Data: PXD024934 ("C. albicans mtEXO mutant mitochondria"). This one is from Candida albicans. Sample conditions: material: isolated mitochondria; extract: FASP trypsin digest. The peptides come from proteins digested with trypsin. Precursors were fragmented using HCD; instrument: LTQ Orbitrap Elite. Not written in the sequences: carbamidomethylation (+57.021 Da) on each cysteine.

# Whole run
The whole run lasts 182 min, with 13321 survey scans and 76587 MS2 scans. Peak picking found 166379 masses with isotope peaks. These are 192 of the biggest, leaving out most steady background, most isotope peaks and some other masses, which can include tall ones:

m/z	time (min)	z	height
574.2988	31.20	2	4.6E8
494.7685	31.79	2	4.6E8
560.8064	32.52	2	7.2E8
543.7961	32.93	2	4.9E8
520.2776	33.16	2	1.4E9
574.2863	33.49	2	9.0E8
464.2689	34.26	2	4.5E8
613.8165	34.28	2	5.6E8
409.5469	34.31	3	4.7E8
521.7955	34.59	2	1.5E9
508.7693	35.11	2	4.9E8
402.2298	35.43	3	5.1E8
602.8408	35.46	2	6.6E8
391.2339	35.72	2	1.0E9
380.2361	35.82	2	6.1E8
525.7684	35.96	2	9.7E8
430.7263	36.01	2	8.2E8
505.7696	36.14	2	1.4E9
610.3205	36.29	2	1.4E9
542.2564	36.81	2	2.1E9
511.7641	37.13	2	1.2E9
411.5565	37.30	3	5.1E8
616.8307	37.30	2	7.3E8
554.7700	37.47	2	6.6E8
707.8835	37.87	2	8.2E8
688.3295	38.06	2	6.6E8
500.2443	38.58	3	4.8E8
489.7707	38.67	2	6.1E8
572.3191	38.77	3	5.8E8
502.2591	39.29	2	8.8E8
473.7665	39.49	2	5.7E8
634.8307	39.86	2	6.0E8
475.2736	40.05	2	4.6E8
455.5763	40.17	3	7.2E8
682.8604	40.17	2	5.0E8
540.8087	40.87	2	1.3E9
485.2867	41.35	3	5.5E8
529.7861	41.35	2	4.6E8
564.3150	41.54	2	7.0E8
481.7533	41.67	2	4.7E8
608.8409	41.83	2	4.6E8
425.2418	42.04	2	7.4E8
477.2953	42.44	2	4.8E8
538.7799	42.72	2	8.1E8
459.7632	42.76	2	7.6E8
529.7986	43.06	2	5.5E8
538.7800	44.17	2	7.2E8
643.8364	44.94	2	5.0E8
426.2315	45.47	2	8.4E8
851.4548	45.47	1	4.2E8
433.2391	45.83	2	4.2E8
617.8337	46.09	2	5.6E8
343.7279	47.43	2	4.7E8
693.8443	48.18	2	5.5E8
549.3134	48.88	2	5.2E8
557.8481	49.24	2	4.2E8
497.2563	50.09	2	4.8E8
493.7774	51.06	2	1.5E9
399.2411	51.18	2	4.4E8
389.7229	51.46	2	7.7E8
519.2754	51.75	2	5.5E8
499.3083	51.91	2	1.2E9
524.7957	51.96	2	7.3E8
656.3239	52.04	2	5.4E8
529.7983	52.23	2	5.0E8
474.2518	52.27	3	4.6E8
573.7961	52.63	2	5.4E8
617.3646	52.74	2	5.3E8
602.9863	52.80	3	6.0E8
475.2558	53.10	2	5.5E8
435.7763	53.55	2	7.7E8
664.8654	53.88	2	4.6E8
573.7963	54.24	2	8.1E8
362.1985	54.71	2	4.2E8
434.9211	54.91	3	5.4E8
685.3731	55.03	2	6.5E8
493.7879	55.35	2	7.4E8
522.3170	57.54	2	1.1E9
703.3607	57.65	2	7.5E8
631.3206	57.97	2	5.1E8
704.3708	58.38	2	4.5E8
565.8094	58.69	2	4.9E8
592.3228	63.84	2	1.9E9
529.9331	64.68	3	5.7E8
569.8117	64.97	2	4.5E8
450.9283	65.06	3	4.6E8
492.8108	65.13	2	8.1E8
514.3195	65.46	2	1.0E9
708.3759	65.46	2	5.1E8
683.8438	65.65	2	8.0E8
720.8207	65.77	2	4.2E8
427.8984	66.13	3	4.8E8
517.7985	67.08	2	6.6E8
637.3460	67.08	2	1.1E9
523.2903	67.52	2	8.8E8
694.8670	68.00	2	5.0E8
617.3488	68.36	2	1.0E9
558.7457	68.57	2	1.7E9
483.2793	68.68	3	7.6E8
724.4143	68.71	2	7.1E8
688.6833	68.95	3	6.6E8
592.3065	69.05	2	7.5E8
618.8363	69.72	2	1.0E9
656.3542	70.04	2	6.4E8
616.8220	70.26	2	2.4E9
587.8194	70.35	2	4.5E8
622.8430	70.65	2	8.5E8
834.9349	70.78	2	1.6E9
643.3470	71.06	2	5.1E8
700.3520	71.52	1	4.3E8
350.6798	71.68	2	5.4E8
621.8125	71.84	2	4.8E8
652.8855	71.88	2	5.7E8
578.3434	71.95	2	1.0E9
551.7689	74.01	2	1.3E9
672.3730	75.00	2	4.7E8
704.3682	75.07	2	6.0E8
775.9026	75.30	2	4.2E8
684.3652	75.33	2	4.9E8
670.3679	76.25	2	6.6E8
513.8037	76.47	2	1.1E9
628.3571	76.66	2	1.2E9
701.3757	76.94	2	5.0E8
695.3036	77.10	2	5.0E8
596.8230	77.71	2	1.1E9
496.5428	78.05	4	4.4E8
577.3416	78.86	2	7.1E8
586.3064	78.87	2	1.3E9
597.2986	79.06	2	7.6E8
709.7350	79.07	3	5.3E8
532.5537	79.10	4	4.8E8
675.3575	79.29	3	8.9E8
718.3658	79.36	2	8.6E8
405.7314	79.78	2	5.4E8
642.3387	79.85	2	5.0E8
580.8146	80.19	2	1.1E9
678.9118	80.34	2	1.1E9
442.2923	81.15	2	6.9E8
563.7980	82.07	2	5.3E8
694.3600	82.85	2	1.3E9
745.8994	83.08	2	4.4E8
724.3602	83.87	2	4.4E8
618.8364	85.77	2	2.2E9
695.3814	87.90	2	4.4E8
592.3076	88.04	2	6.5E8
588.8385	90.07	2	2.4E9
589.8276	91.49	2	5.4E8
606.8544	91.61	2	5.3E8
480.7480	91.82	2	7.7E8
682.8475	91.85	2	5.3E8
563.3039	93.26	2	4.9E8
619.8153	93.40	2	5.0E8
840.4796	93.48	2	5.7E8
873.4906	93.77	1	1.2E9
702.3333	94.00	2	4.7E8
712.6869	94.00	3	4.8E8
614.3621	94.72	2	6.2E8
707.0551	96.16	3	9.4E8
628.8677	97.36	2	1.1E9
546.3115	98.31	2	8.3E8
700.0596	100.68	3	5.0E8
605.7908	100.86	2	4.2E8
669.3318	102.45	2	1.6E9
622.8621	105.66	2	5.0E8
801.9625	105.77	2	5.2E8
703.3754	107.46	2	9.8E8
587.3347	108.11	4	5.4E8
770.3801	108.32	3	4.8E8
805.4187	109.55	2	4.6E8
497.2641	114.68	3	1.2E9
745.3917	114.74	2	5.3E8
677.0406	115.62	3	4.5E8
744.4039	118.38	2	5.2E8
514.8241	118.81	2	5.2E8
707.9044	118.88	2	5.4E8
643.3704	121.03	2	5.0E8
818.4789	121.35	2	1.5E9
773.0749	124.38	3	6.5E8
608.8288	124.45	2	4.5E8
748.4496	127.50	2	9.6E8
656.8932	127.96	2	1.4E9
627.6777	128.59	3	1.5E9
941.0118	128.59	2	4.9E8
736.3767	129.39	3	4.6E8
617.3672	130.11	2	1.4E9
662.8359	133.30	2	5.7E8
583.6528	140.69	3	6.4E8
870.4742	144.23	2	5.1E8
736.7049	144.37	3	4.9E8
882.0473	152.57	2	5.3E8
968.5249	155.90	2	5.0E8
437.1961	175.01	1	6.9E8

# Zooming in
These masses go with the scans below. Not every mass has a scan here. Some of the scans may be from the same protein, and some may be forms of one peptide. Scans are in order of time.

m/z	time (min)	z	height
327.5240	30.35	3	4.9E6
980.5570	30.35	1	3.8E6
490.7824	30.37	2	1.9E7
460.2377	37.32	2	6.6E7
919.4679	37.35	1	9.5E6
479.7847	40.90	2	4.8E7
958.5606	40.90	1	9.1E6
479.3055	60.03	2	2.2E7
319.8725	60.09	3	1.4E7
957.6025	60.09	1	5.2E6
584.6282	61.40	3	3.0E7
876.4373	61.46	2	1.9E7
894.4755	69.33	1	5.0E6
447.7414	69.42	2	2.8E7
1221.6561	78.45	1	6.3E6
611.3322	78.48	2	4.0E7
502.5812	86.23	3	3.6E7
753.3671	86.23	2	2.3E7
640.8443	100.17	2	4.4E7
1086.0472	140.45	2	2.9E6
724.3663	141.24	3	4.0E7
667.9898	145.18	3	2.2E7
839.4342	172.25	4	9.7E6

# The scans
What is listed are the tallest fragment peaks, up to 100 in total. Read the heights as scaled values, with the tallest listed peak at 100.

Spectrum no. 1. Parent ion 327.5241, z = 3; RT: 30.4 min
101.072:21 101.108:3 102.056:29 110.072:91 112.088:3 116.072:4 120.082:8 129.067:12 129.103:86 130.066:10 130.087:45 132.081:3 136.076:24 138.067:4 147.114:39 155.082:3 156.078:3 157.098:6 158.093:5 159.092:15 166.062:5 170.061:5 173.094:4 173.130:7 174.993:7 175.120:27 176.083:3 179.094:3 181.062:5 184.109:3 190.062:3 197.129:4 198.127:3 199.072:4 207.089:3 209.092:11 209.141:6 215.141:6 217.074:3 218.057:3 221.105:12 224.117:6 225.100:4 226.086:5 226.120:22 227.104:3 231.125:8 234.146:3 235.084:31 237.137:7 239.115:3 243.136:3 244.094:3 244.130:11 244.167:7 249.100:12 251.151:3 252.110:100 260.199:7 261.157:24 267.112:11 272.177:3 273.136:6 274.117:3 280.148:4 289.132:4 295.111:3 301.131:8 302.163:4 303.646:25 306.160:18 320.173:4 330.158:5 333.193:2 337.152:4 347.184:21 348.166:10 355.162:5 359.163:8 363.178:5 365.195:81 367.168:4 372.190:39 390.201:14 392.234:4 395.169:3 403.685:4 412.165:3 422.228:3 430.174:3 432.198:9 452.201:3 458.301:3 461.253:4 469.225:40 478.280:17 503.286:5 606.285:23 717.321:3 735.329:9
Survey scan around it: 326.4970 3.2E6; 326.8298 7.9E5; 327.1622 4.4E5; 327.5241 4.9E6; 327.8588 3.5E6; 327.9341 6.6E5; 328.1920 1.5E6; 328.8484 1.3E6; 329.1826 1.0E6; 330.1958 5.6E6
Proposed peptide: NHILIENK
Chance of being right: 99%
Annotated peaks: b2+ (252.110) | immonium H (110.072) | y1-H2O+ (129.103) | b3+ (365.195) | y1-NH3+ (130.087) | y1+ (147.114) | y3-H2O+ (372.190) | b2-NH3+ (235.084) | immonium E (102.056) | y2+ (261.157) | b3-H2O+ (347.184) | b4+ (478.280) | y3+ (390.201) | y2-NH3+ (244.130) | b3-NH3+ (348.166) | a2+ (224.117) | IE-CO internal (215.141) | y4+ (503.286) | b4-NH3+ (461.253) | immonium K (101.108) | HI internal (251.151) | IE internal (243.136) | EN internal (244.094)

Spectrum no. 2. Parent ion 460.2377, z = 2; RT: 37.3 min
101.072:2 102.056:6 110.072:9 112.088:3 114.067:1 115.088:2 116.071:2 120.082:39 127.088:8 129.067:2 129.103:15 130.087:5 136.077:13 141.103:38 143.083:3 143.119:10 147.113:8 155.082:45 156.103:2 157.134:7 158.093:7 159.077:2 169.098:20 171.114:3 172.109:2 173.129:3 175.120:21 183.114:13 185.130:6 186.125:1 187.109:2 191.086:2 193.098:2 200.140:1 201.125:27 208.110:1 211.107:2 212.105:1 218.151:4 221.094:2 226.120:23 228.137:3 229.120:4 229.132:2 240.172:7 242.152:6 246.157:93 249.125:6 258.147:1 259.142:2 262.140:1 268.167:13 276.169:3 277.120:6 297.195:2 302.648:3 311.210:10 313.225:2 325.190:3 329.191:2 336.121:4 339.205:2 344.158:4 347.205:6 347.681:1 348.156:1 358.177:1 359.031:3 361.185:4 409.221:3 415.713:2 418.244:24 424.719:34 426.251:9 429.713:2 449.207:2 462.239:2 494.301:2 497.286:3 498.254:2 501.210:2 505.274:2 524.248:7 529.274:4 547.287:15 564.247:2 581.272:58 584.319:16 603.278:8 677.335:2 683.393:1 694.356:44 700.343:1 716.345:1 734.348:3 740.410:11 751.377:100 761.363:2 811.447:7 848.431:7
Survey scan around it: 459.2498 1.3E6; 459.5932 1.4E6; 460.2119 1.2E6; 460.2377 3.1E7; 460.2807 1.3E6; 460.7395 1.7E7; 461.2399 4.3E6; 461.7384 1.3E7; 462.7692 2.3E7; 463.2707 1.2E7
Proposed peptide: APGLGYDAR
Chance of being right: 99%
Annotated peaks: y7+ (751.377) | y2+ (246.157) | y5+ (581.272) | PG internal (155.082) | y6+ (694.356) | a2+ (141.103) | y8++ (424.719) | b3+ (226.120) | y1+ (175.120) | b2+ (169.098) | immonium Y (136.077) | PGL internal (268.167) | a4+ (311.210) | GL-CO internal (143.119) | PG-CO internal (127.088) | PGLGYD internal (603.278) | y8+ (848.431) | y1-NH3+ (158.093) | y4+ (524.248) | y3+ (361.185) | GYD internal (336.121) | y3-NH3+ (344.158) | PGLG internal (325.190) | y7-NH3+ (734.348) | GL internal (171.114) | immonium R-NH3 (112.088) | GLG internal (228.137) | y2-NH3+ (229.132) | GY internal (221.094) | y5-NH3+ (564.247) | b4+ (339.205) | GY-CO internal (193.098) | LGYD internal (449.207) | y8-H2O++ (415.713) | y6-NH3+ (677.335) | y6++ (347.681) | b3-H2O+ (208.110)

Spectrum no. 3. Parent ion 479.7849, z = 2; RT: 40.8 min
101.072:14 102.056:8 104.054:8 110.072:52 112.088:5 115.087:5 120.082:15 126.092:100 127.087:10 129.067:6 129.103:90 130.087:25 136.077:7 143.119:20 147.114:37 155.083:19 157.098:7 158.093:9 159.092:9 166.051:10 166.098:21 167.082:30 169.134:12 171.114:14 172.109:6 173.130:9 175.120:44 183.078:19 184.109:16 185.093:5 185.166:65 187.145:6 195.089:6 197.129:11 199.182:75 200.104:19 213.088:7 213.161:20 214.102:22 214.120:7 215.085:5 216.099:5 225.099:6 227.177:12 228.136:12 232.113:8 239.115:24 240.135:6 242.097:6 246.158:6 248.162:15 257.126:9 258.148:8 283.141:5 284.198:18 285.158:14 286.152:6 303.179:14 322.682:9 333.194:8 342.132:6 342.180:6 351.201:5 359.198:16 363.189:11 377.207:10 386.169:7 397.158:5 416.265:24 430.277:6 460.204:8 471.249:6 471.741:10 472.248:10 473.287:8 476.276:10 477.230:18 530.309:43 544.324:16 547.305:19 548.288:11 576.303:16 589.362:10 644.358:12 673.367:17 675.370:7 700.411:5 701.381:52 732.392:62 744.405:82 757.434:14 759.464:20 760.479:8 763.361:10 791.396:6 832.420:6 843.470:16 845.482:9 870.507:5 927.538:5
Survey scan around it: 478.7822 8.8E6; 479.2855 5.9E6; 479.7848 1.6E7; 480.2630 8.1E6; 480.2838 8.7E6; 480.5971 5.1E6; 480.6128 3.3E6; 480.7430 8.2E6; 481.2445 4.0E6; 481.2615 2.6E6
Proposed peptide: LIGVVNSEK
Chance of being right: 99%
Annotated peaks: y1-H2O+ (129.103) | a2+ (199.182) | y7+ (732.392) | y1+ (147.114) | y1-NH3+ (130.087) | b3+ (284.198) | y4+ (477.230) | y5+ (576.303) | b2+ (227.177) | y3+ (363.189) | y8+ (845.482) | immonium E (102.056) | y2-H2O+ (258.148) | y4-NH3+ (460.204) | y6+ (675.370)
Likely co-fragmented peptide: QMGPMIQR/2 at m/z 480.74, with y1+ (175.120) | y2+ (303.179) | y3+ (416.265) | y4+ (547.305) | y5+ (644.358) | y6+ (701.381) | y7+ (832.420)

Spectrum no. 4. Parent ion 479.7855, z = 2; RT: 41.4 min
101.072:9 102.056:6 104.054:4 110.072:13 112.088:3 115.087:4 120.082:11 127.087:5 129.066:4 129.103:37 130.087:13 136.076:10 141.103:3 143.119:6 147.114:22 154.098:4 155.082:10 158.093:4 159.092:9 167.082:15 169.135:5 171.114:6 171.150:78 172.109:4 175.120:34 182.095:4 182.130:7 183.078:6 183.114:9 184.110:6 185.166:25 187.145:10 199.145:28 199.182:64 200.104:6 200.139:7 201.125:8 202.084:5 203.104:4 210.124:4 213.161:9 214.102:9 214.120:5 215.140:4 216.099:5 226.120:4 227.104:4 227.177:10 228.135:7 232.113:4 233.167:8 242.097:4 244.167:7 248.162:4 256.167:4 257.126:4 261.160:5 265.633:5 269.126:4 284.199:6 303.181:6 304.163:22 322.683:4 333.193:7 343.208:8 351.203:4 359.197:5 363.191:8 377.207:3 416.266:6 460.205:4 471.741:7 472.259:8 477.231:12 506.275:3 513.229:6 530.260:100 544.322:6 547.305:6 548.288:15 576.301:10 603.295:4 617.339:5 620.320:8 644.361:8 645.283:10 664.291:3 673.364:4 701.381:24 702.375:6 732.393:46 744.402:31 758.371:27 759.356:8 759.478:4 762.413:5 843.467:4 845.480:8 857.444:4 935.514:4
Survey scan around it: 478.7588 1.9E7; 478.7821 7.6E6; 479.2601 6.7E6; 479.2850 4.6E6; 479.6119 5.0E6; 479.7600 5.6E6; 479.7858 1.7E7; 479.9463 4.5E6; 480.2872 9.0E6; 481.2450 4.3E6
Same precursor as scan 3. Shared peaks include that scan's b2+, b3+, y1+, y3+, y4+, y5+, y7+ and y8+.
Proposed peptide: LIGVVNSEK
Chance of being right: 99%
Annotated peaks: a2+ (199.182) | y7+ (732.393) | y1-H2O+ (129.103) | y1+ (147.114) | y1-NH3+ (130.087) | y4+ (477.231) | b2+ (227.177) | y5+ (576.301) | y3+ (363.191) | y8+ (845.480) | b3+ (284.199) | immonium E (102.056) | y4-NH3+ (460.205)
Likely co-fragmented peptide: VVLDPEER/2 at m/z 478.76, with y1+ (175.120) | b2+ (199.145) | y2+ (304.163) | y4+ (530.260) | y5+ (645.283) | y6+ (758.371) | y7+ (857.444)

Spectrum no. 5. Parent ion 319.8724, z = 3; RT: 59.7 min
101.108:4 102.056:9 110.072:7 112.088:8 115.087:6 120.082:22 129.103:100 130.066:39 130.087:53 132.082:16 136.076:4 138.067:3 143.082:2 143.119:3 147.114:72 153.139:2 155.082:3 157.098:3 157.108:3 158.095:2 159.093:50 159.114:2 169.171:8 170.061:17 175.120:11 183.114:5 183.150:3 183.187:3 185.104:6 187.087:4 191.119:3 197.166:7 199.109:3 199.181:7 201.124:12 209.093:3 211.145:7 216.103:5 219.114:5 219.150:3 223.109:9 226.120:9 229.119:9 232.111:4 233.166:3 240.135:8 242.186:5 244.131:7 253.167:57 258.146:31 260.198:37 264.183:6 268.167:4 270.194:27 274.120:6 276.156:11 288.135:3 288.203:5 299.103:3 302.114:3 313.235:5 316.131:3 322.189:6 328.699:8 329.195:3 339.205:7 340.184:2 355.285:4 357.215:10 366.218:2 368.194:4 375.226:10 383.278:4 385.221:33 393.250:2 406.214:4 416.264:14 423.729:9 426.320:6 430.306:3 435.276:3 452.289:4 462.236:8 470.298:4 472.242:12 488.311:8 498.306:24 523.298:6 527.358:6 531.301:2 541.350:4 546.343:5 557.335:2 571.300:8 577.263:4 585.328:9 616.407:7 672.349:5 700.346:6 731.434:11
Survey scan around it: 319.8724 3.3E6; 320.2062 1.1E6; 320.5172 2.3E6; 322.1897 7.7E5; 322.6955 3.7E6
Proposed peptide: ILDKLDLK
Chance of being right: 99%
Annotated peaks: y1-H2O+ (129.103) | y1+ (147.114) | y1-NH3+ (130.087) | y2+ (260.198) | DKLD internal (472.242) | y6+ (731.434) | y3+ (375.226) | y3-H2O+ (357.215) | y4+ (488.311) | y5+ (616.407) | a2+ (199.181) | y2-H2O+ (242.186) | b4+ (470.298) | immonium K (101.108) | b4-H2O+ (452.289) | y6++ (366.218)

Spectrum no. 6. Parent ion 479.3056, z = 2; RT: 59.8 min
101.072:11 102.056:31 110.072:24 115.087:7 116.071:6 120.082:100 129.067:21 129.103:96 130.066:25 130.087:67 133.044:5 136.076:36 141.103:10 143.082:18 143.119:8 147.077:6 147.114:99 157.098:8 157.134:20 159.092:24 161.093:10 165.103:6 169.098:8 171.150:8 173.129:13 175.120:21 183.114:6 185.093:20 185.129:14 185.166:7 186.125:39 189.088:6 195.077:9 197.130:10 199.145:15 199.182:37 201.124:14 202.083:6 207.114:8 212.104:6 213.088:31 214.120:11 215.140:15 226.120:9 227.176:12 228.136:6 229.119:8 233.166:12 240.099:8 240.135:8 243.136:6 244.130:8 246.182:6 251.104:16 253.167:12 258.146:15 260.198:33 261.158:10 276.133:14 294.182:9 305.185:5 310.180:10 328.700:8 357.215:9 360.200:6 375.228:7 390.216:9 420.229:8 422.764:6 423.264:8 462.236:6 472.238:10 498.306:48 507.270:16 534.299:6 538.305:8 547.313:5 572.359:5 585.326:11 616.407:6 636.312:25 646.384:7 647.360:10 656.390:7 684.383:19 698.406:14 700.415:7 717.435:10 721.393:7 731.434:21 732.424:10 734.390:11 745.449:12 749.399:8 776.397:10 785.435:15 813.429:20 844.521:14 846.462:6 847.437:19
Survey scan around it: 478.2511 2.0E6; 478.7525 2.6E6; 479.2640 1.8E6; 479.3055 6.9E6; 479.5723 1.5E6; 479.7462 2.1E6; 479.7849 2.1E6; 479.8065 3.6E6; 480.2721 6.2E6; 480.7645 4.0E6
The same neutral mass as scan 5, at another charge and at about the same time. The peaks in common include that scan's y1+, y2+, y3+, y5+ and y6+.
Proposed peptide: ILDKLDLK
Chance of being right: 98%
Annotated peaks: y1+ (147.114) | y1-H2O+ (129.103) | y1-NH3+ (130.087) | a2+ (199.182) | y2+ (260.198) | y6+ (731.434) | b6+ (698.406) | y7+ (844.521) | b2+ (227.176) | y3-H2O+ (357.215) | y3+ (375.228) | y5+ (616.407) | y7++ (422.764)

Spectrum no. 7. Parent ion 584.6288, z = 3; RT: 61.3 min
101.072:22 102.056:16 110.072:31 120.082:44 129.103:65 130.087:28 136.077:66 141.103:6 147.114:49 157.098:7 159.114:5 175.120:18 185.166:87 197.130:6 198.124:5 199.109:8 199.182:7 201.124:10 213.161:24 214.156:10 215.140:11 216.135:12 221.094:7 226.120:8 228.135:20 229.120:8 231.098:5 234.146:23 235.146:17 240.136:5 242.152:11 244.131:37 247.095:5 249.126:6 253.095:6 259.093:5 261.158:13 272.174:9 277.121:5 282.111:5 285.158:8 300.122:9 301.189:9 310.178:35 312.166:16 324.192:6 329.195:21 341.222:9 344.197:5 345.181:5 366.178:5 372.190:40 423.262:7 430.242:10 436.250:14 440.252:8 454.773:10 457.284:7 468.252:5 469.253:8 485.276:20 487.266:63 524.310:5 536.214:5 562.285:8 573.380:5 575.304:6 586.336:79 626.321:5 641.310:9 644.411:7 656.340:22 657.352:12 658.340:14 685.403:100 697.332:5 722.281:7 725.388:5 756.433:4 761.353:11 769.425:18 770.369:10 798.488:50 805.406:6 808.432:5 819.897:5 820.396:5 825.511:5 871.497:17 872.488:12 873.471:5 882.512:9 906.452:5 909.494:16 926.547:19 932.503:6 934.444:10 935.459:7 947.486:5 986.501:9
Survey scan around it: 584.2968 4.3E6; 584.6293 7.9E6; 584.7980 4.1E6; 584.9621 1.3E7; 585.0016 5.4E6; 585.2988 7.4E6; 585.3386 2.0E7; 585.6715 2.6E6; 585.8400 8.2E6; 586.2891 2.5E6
Proposed peptide: LVEETGHNSNFTLYK
Chance of being right: 99%
Annotated peaks: a2+ (185.166) | immonium Y (136.077) | y1-H2O+ (129.103) | y1+ (147.114) | immonium F (120.082) | y2+ (310.178) | immonium H (110.072) | y1-NH3+ (130.087) | b2+ (213.161) | immonium E (102.056) | y13-H2O++ (761.353) | y13++ (770.369) | y8+ (986.501) | y9++ (562.285) | y3+ (423.262) | b3-H2O+ (324.192) | y4+ (524.310) | y14++ isotope (820.396) | y12-NH3++ (697.332) | y14++ (819.897)
Likely co-fragmented peptide: SGVQIVVGTPGR/2 at m/z 585.34, with y1+ (175.120) | b3+ (244.131) | y3+ (329.195) | b4+ (372.190) | y4+ (430.242) | b5+ (485.276) | y5+ (487.266) | y6+ (586.336) | y7+ (685.403) | y8+ (798.488) | y9+ (926.547)

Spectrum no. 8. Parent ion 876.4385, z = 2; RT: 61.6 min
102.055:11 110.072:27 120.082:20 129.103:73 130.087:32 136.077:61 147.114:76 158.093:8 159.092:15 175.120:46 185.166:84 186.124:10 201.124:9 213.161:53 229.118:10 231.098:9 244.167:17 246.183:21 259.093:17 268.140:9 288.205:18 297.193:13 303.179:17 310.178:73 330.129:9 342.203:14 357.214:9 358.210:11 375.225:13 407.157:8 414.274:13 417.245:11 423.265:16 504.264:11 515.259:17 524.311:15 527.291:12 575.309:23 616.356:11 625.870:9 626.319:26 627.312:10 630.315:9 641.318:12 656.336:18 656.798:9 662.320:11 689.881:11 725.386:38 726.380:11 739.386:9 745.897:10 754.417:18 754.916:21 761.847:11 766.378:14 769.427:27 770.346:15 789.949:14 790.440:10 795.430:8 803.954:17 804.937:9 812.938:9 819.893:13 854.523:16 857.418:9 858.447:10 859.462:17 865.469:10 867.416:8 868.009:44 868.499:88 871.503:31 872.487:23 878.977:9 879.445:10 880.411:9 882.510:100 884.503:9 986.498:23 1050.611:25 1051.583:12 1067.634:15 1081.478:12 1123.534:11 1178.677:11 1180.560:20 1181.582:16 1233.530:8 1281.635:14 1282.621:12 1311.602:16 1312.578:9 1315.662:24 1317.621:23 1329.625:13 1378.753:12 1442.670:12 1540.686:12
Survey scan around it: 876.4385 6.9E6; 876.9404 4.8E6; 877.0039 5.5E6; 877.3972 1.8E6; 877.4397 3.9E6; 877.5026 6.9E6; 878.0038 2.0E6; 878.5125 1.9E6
The same neutral mass as scan 7, in a different charge state and at about the same time. Shared peaks include scan 7's b2+, y1+, y2+, y3+, y4+, y8+ and y14++.
Proposed peptide: LVEETGHNSNFTLYK
Chance of being right: 99%
Annotated peaks: a2+ (185.166) | y1+ (147.114) | y2+ (310.178) | y1-H2O+ (129.103) | immonium Y (136.077) | b2+ (213.161) | y1-NH3+ (130.087) | immonium H (110.072) | y8+ (986.498) | immonium F (120.082) | y10+ (1180.560) | b12-H2O+ (1311.602) | y3+ (423.265) | y4+ (524.311) | y13++ (770.346) | b3+ (342.203) | b7+ (766.378) | y11+ (1281.635) | y14++ (819.893) | b12+ (1329.625) | y11++ (641.318) | b13+ (1442.670) | b10+ (1081.478) | y13-NH3++ (761.847) | y9+ (1123.534) | immonium E (102.055) | b12-NH3+ (1312.578) | b12-NH3++ (656.798) | b8+ (880.411) | precursor-H2O++ (867.416)
Likely co-fragmented peptide: QRLEEILPAKAEEVK/2 at m/z 877.00, with y2+ (246.183) | y3+ (375.225) | y5+ (575.309) | b5+ (656.336) | b6+ (769.427) | b7+ (882.510)

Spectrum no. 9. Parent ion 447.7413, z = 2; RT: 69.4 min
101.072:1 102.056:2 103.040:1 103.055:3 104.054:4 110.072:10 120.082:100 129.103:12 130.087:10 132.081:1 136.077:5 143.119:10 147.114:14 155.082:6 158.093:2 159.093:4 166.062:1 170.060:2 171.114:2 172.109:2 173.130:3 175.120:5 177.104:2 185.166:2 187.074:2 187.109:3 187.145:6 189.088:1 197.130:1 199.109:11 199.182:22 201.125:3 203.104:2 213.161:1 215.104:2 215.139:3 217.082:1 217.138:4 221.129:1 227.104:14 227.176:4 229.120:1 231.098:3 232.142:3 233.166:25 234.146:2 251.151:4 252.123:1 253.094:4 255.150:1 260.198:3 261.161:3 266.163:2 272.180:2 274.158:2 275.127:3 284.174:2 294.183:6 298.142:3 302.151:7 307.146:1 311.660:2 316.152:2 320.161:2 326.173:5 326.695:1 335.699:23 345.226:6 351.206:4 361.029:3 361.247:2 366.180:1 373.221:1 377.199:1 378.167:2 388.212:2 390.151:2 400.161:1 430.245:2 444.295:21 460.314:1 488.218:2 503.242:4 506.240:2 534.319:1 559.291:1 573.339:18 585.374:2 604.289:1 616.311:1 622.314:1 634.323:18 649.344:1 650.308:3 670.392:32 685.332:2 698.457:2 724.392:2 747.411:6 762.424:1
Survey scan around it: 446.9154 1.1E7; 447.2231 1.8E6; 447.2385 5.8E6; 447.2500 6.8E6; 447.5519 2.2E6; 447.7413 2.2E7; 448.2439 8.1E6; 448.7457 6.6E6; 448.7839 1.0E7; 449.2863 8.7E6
Proposed peptide: FLGEPGFK
Chance of being right: 98%
Annotated peaks: immonium F (120.082) | a2+ (233.166) | y6+ (634.323) | y1+ (147.114) | y1-H2O+ (129.103) | y1-NH3+ (130.087) | PGF internal (302.151) | y2+ (294.183) | y7+ (747.411) | y3+ (351.206) | b2+ (261.161) | immonium E (102.056) | y4-H2O+ (430.245) | y5-H2O+ (559.291) | y6-H2O+ (616.311)
Likely co-fragmented peptide: IHHDFLDVTIK/3 at m/z 446.58, with b2+ (251.151) | y2+ (260.198) | y3+ (361.247) | b3+ (388.212) | y4+ (460.314) | b4+ (503.242) | b5+ (650.308)

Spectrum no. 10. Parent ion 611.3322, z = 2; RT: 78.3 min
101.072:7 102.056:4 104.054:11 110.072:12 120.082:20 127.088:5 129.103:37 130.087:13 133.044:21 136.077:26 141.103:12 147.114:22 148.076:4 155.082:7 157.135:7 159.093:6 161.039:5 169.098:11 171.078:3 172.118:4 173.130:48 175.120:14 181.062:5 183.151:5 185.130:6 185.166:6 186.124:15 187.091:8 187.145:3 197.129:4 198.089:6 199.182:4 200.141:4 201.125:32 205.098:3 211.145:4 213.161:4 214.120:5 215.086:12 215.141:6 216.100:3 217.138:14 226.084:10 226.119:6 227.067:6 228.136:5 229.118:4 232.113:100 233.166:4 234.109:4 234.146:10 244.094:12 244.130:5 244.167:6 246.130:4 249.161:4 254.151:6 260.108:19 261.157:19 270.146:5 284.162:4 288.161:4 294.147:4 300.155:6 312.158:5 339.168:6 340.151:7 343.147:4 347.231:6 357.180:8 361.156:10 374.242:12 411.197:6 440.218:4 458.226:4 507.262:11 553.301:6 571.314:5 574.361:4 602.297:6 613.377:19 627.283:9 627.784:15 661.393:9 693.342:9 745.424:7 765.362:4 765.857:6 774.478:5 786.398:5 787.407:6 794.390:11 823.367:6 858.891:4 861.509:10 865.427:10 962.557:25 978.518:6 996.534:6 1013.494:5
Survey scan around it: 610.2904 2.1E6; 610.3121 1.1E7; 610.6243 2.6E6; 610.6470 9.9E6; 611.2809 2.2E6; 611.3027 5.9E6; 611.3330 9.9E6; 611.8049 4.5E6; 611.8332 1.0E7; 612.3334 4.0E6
Proposed peptide: CVTSLSSIINK
Chance of being right: 99%
Annotated peaks: a2+ (232.113) | y1-H2O+ (129.103) | y9+ (962.557) | y1+ (147.114) | a1+ (133.044) | y2+ (261.157) | b2+ (260.108) | y1-NH3+ (130.087) | y3+ (374.242) | b3+ (361.156) | y8+ (861.509) | y6+ (661.393) | y7+ (774.478) | y2-NH3+ (244.130) | y5+ (574.361) | b3-H2O+ (343.147)

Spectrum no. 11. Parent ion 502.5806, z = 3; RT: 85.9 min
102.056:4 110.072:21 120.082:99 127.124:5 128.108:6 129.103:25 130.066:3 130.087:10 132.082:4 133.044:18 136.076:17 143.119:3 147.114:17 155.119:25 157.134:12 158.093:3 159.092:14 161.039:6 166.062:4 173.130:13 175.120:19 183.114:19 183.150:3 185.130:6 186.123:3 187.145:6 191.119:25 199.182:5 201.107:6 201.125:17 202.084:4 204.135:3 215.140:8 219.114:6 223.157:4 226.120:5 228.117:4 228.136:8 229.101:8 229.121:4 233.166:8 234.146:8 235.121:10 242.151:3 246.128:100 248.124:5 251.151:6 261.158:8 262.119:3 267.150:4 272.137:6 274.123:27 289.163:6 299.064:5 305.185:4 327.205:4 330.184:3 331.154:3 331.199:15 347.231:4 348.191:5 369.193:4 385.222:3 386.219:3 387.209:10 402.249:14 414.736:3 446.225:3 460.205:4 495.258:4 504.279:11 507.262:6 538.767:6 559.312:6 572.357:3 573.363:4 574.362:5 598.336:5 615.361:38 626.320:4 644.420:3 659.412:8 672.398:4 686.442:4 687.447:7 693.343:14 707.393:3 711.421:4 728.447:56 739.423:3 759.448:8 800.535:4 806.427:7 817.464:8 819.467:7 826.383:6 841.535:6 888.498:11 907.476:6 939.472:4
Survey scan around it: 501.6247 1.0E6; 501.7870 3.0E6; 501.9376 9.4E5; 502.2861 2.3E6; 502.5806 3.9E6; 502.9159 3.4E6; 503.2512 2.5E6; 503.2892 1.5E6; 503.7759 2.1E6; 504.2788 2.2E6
Proposed peptide: AFNPHLAEMFSNK
Chance of being right: 99%
Annotated peaks: immonium F (120.082) | a2+ (191.119) | y1-H2O+ (129.103) | immonium H (110.072) | y1+ (147.114) | y1-NH3+ (130.087) | y2+ (261.158) | b2+ (219.114) | y9++ (538.767) | y7+ (826.383) | b2-H2O+ (201.107) | y3+ (348.191) | y8+ (939.472) | immonium E (102.056) | y4+ (495.258) | y3-H2O+ (330.184)
Likely co-fragmented peptide: CLLNVLNR/2 at m/z 501.29, with y1+ (175.120) | b2+ (274.123) | y2+ (289.163) | b3+ (387.209) | y3+ (402.249) | y5+ (615.361) | y6+ (728.447) | y7+ (841.535)

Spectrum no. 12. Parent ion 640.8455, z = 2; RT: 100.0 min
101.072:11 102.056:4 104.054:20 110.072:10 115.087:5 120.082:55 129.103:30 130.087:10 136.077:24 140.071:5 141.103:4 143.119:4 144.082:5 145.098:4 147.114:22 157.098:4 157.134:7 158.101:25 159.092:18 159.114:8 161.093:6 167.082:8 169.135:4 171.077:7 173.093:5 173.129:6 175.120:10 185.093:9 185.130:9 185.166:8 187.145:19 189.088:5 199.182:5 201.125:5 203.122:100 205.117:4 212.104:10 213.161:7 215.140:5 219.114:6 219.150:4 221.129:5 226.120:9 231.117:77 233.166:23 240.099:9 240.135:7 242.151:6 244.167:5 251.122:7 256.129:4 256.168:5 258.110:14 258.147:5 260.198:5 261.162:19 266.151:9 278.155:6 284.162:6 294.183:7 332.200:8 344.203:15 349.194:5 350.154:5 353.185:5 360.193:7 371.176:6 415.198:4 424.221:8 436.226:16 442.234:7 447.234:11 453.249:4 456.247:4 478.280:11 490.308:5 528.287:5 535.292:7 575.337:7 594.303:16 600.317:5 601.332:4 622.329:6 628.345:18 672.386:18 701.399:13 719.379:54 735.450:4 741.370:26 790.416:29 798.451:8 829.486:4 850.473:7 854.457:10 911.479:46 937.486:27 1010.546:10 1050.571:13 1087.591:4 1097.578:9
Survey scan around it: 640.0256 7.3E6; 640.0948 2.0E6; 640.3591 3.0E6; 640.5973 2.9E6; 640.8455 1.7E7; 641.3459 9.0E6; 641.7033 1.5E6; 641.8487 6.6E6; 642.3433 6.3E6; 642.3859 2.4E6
Proposed peptide: MVIFAPSVSAMK
Chance of being right: 99%
Annotated peaks: a2+ (203.122) | b2+ (231.117) | immonium F (120.082) | y7+ (719.379) | y1-H2O+ (129.103) | y8+ (790.416) | y9+ (937.486) | y1+ (147.114) | immonium M (104.054) | y4+ (436.226) | b3+ (344.203) | y10+ (1050.571) | y1-NH3+ (130.087) | PSV-H2O internal (266.151) | IFA internal (332.200) | y7++ (360.193) | y5+ (535.292) | VSA-H2O internal (240.135) | PSVSA internal (442.234) | PSV internal (284.162) | y2+ (278.155) | y6+ (622.329) | y3+ (349.194) | VSA internal (258.147) | APS internal (256.129)

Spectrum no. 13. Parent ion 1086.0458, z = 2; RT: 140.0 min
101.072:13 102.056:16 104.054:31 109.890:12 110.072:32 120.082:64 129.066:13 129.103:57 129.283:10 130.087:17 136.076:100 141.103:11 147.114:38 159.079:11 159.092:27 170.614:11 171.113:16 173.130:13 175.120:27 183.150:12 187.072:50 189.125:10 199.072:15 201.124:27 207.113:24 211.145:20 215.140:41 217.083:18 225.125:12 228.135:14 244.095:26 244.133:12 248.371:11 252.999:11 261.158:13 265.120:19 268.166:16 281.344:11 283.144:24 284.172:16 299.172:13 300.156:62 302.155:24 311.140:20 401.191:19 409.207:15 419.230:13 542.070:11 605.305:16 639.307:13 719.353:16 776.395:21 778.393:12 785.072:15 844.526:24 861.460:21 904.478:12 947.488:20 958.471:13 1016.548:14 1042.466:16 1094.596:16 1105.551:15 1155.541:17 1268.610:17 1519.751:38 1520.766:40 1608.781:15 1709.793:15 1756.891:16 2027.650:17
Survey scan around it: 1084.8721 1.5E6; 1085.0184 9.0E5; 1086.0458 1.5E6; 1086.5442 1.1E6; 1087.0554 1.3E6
Proposed peptide: SFDTPHDELLILANWTGNK
Chance of being right: 90%
Annotated peaks: immonium F (120.082) | y1-H2O+ (129.103) | y1+ (147.114) | immonium H (110.072) | immonium W (159.092) | a2+ (207.113) | y1-NH3+ (130.087) | b11+ (1268.610) | b10+ (1155.541) | y5+ (605.305) | immonium E (102.056) | y6+ (719.353) | b9+ (1042.466) | y9+ (1016.548) | y4+ (419.230) | LAN internal (299.172) | y2+ (261.158) | y2-NH3+ (244.133)

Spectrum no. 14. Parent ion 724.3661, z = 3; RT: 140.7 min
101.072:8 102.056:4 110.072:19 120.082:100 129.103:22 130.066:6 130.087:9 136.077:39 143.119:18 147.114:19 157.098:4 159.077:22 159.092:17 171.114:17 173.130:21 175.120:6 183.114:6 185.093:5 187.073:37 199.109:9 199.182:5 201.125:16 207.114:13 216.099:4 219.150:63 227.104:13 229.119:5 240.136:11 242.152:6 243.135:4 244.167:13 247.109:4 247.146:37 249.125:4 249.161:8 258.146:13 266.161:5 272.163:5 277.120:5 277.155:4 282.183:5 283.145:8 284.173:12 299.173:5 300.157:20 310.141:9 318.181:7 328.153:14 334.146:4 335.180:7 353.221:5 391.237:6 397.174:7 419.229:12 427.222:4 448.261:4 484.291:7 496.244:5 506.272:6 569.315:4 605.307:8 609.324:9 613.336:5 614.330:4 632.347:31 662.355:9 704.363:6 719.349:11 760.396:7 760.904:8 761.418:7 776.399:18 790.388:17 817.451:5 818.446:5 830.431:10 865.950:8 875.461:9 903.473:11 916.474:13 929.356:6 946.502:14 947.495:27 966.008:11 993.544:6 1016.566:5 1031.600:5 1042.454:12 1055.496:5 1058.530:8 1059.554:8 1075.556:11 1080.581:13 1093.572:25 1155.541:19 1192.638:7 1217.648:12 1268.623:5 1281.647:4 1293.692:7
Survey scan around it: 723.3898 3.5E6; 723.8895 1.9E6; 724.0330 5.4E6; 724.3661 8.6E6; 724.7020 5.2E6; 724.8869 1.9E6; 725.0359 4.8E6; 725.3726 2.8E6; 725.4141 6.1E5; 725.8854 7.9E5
The same neutral mass as scan 13, at another charge. The peaks in common include that scan's b9+, b10+, b11+, y1+, y4+, y5+, y6+ and y9+.
Proposed peptide: SFDTPHDELLILANWTGNK
Chance of being right: 99%
Annotated peaks: immonium F (120.082) | y1-H2O+ (129.103) | immonium H (110.072) | b10+ (1155.541) | y1+ (147.114) | y7+ (790.388) | immonium W (159.092) | a2+ (207.114) | b9+ (1042.454) | y4+ (419.229) | y8+ (903.473) | y6+ (719.349) | y1-NH3+ (130.087) | y5+ (605.307) | y3+ (318.181) | b8+ (929.356) | y9+ (1016.566) | b11+ (1268.623) | LAN internal (299.173) | immonium E (102.056) | b6-H2O++ (334.146)
Likely co-fragmented peptide: DALYTSPETVFAVYESLHK/3 at m/z 724.03, with b2+ (187.073) | y2+ (284.173) | b3+ (300.157) | y4+ (484.291) | y5+ (613.336) | y6+ (776.399) | y8+ (946.502) | y9+ (1093.572) | y10+ (1192.638) | y11+ (1293.692)

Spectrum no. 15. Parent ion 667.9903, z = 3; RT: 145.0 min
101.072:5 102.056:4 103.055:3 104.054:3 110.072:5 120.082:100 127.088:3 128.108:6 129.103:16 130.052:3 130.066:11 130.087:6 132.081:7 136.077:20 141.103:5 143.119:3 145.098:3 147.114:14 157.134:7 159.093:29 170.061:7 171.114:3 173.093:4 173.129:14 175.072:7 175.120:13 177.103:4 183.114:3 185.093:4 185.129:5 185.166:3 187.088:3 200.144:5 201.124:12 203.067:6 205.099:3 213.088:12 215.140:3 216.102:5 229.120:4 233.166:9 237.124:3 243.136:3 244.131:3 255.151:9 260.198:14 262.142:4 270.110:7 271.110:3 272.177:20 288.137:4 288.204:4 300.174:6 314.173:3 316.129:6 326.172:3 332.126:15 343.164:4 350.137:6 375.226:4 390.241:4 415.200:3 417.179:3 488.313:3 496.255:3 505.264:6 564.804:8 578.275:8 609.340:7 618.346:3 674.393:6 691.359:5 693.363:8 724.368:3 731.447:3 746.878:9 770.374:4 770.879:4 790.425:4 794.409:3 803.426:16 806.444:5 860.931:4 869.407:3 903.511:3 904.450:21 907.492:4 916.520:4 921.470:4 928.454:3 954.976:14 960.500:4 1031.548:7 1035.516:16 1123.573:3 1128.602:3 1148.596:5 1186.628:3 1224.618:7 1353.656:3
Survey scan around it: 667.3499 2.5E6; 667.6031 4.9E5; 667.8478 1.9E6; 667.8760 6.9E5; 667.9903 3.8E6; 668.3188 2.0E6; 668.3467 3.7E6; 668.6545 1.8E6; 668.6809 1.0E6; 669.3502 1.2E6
Proposed peptide: DSFIWETYNDLIDKDK
Chance of being right: 99%
Annotated peaks: immonium F (120.082) | immonium W (159.093) | immonium Y (136.077) | y1-H2O+ (129.103) | b3-H2O+ (332.126) | y1+ (147.114) | y10+ (1224.618) | a2+ (175.072) | y1-NH3+ (130.087) | b3+ (350.137) | y4+ (505.264) | b2+ (203.067) | immonium E (102.056) | y12++ isotope (770.879) | y12++ (770.374) | y8+ (960.500) | NDL internal (343.164) | y3+ (390.241) | y2+ (262.142) | y2-H2O+ (244.131) | y9+ (1123.573) | y5+ (618.346) | y11+ (1353.656)
Likely co-fragmented peptide: FGPDLEWLDIK/2 at m/z 666.85, with b2+ (205.099) | y2+ (260.198) | y3+ (375.226) | b4+ (417.179) | y4+ (488.313) | y5+ (674.393) | y7+ (916.520) | y8+ (1031.548) | y9+ (1128.602)

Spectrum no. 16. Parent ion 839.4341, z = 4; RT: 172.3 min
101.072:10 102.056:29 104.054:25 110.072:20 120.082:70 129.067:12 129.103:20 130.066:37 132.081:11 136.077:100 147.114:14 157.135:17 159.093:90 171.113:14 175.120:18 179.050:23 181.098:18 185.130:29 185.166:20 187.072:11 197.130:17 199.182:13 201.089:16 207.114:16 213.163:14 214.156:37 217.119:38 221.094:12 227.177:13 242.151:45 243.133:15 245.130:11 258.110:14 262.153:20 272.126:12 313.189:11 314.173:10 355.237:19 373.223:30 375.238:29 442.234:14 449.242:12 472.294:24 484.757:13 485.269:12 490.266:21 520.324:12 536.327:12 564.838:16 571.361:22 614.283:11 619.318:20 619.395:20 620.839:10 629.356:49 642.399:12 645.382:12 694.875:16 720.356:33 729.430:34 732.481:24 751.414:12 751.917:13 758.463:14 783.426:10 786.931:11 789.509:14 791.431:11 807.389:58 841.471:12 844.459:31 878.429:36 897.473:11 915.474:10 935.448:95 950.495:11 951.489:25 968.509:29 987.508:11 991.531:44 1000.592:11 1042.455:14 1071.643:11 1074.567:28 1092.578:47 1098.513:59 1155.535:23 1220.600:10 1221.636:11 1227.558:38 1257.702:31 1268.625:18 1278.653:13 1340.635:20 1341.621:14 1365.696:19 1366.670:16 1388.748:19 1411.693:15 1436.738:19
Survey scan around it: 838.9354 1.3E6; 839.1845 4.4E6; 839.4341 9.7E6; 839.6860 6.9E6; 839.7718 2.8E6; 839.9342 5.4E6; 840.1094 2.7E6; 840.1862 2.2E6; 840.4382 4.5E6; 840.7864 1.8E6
Proposed peptide: VLGVHIIGPNAGEMIAEAGLALEYGASTEDISR selected as M+1
Chance of being right: 90%
Annotated peaks: immonium Y (136.077) | y9+ (935.448) | y10+ (1098.513) | y7+ (807.389) | b13++ (629.356) | AGL internal (242.151) | y11+ (1227.558) | y8+ (878.429) | y6+ (720.356) | b13+ (1257.702) | immonium E (102.056) | y3+ (375.238) | immonium M (104.054) | b7+ (732.481) | y4+ (490.266) | y2+ (262.153) | immonium H (110.072) | y12+ (1340.635) | b6+ (619.395) | a2+ (185.166) | GLAL internal (355.237) | b14+ (1388.748) | y1+ (175.120) | b12++ (564.838) | b14++ (694.875) | y13+ (1411.693) | b8+ (789.509) | AGE internal (258.110) | b2+ (213.163) | b15++ isotope (751.917) | b15++ (751.414) | AEA internal (272.126) | b11++ (536.327) | b11+ (1071.643) | b10+ (1000.592) | AGLA internal (313.189) | y11++ (614.283) | y2-NH3+ (245.130) | b16++ (786.931) | b13-NH3++ (620.839) | IAE internal (314.173)

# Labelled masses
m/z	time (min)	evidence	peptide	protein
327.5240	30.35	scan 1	NHILIENK	Mitochondrial transcription factor 1 (Q5ALP7)
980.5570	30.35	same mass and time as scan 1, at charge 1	NHILIENK	Mitochondrial transcription factor 1 (Q5ALP7)
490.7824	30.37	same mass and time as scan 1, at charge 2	NHILIENK	Mitochondrial transcription factor 1 (Q5ALP7)
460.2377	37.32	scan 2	APGLGYDAR	Mitochondrial transcription factor 1 (Q5ALP7)
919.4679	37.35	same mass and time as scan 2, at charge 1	APGLGYDAR	Mitochondrial transcription factor 1 (Q5ALP7)
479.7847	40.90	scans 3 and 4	LIGVVNSEK	Mitochondrial transcription factor 1 (Q5ALP7)
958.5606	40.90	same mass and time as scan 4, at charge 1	LIGVVNSEK	Mitochondrial transcription factor 1 (Q5ALP7)
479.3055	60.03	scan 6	ILDKLDLK	Mitochondrial transcription factor 1 (Q5ALP7)
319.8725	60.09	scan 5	ILDKLDLK	Mitochondrial transcription factor 1 (Q5ALP7)
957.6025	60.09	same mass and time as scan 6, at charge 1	ILDKLDLK	Mitochondrial transcription factor 1 (Q5ALP7)
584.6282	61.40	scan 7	LVEETGHNSNFTLYK	Mitochondrial transcription factor 1 (Q5ALP7)
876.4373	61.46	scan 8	LVEETGHNSNFTLYK	Mitochondrial transcription factor 1 (Q5ALP7)
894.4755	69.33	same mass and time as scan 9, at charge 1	FLGEPGFK	Mitochondrial transcription factor 1 (Q5ALP7)
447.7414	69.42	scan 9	FLGEPGFK	Mitochondrial transcription factor 1 (Q5ALP7)
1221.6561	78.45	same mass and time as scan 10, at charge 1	CVTSLSSIINK	Mitochondrial transcription factor 1 (Q5ALP7)
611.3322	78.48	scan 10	CVTSLSSIINK	Mitochondrial transcription factor 1 (Q5ALP7)
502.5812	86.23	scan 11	AFNPHLAEMFSNK	Mitochondrial transcription factor 1 (Q5ALP7)
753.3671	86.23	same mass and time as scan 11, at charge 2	AFNPHLAEMFSNK	Mitochondrial transcription factor 1 (Q5ALP7)
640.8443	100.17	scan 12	MVIFAPSVSAMK	Mitochondrial transcription factor 1 (Q5ALP7)
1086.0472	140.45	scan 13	SFDTPHDELLILANWTGNK	Mitochondrial transcription factor 1 (Q5ALP7)
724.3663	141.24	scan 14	SFDTPHDELLILANWTGNK	Mitochondrial transcription factor 1 (Q5ALP7)
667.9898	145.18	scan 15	DSFIWETYNDLIDKDK	Mitochondrial transcription factor 1 (Q5ALP7)
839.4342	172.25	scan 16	VLGVHIIGPNAGEMIAEAGLALEYGASTEDISR selected as M+1	LPD1

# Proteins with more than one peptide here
- Scans 1, 2, 3, 4, 5, 6, 7, 8, 9, 10, 11, 12, 13, 14 and 15: 11 peptides of Mitochondrial transcription factor 1 (CAALFM_C202120WA, Q5ALP7). These scans cover residues 9-21, 40-47, 79-86, 89-114, 116-131, 139-157, 183-202 and 219-236 of its 351 residues.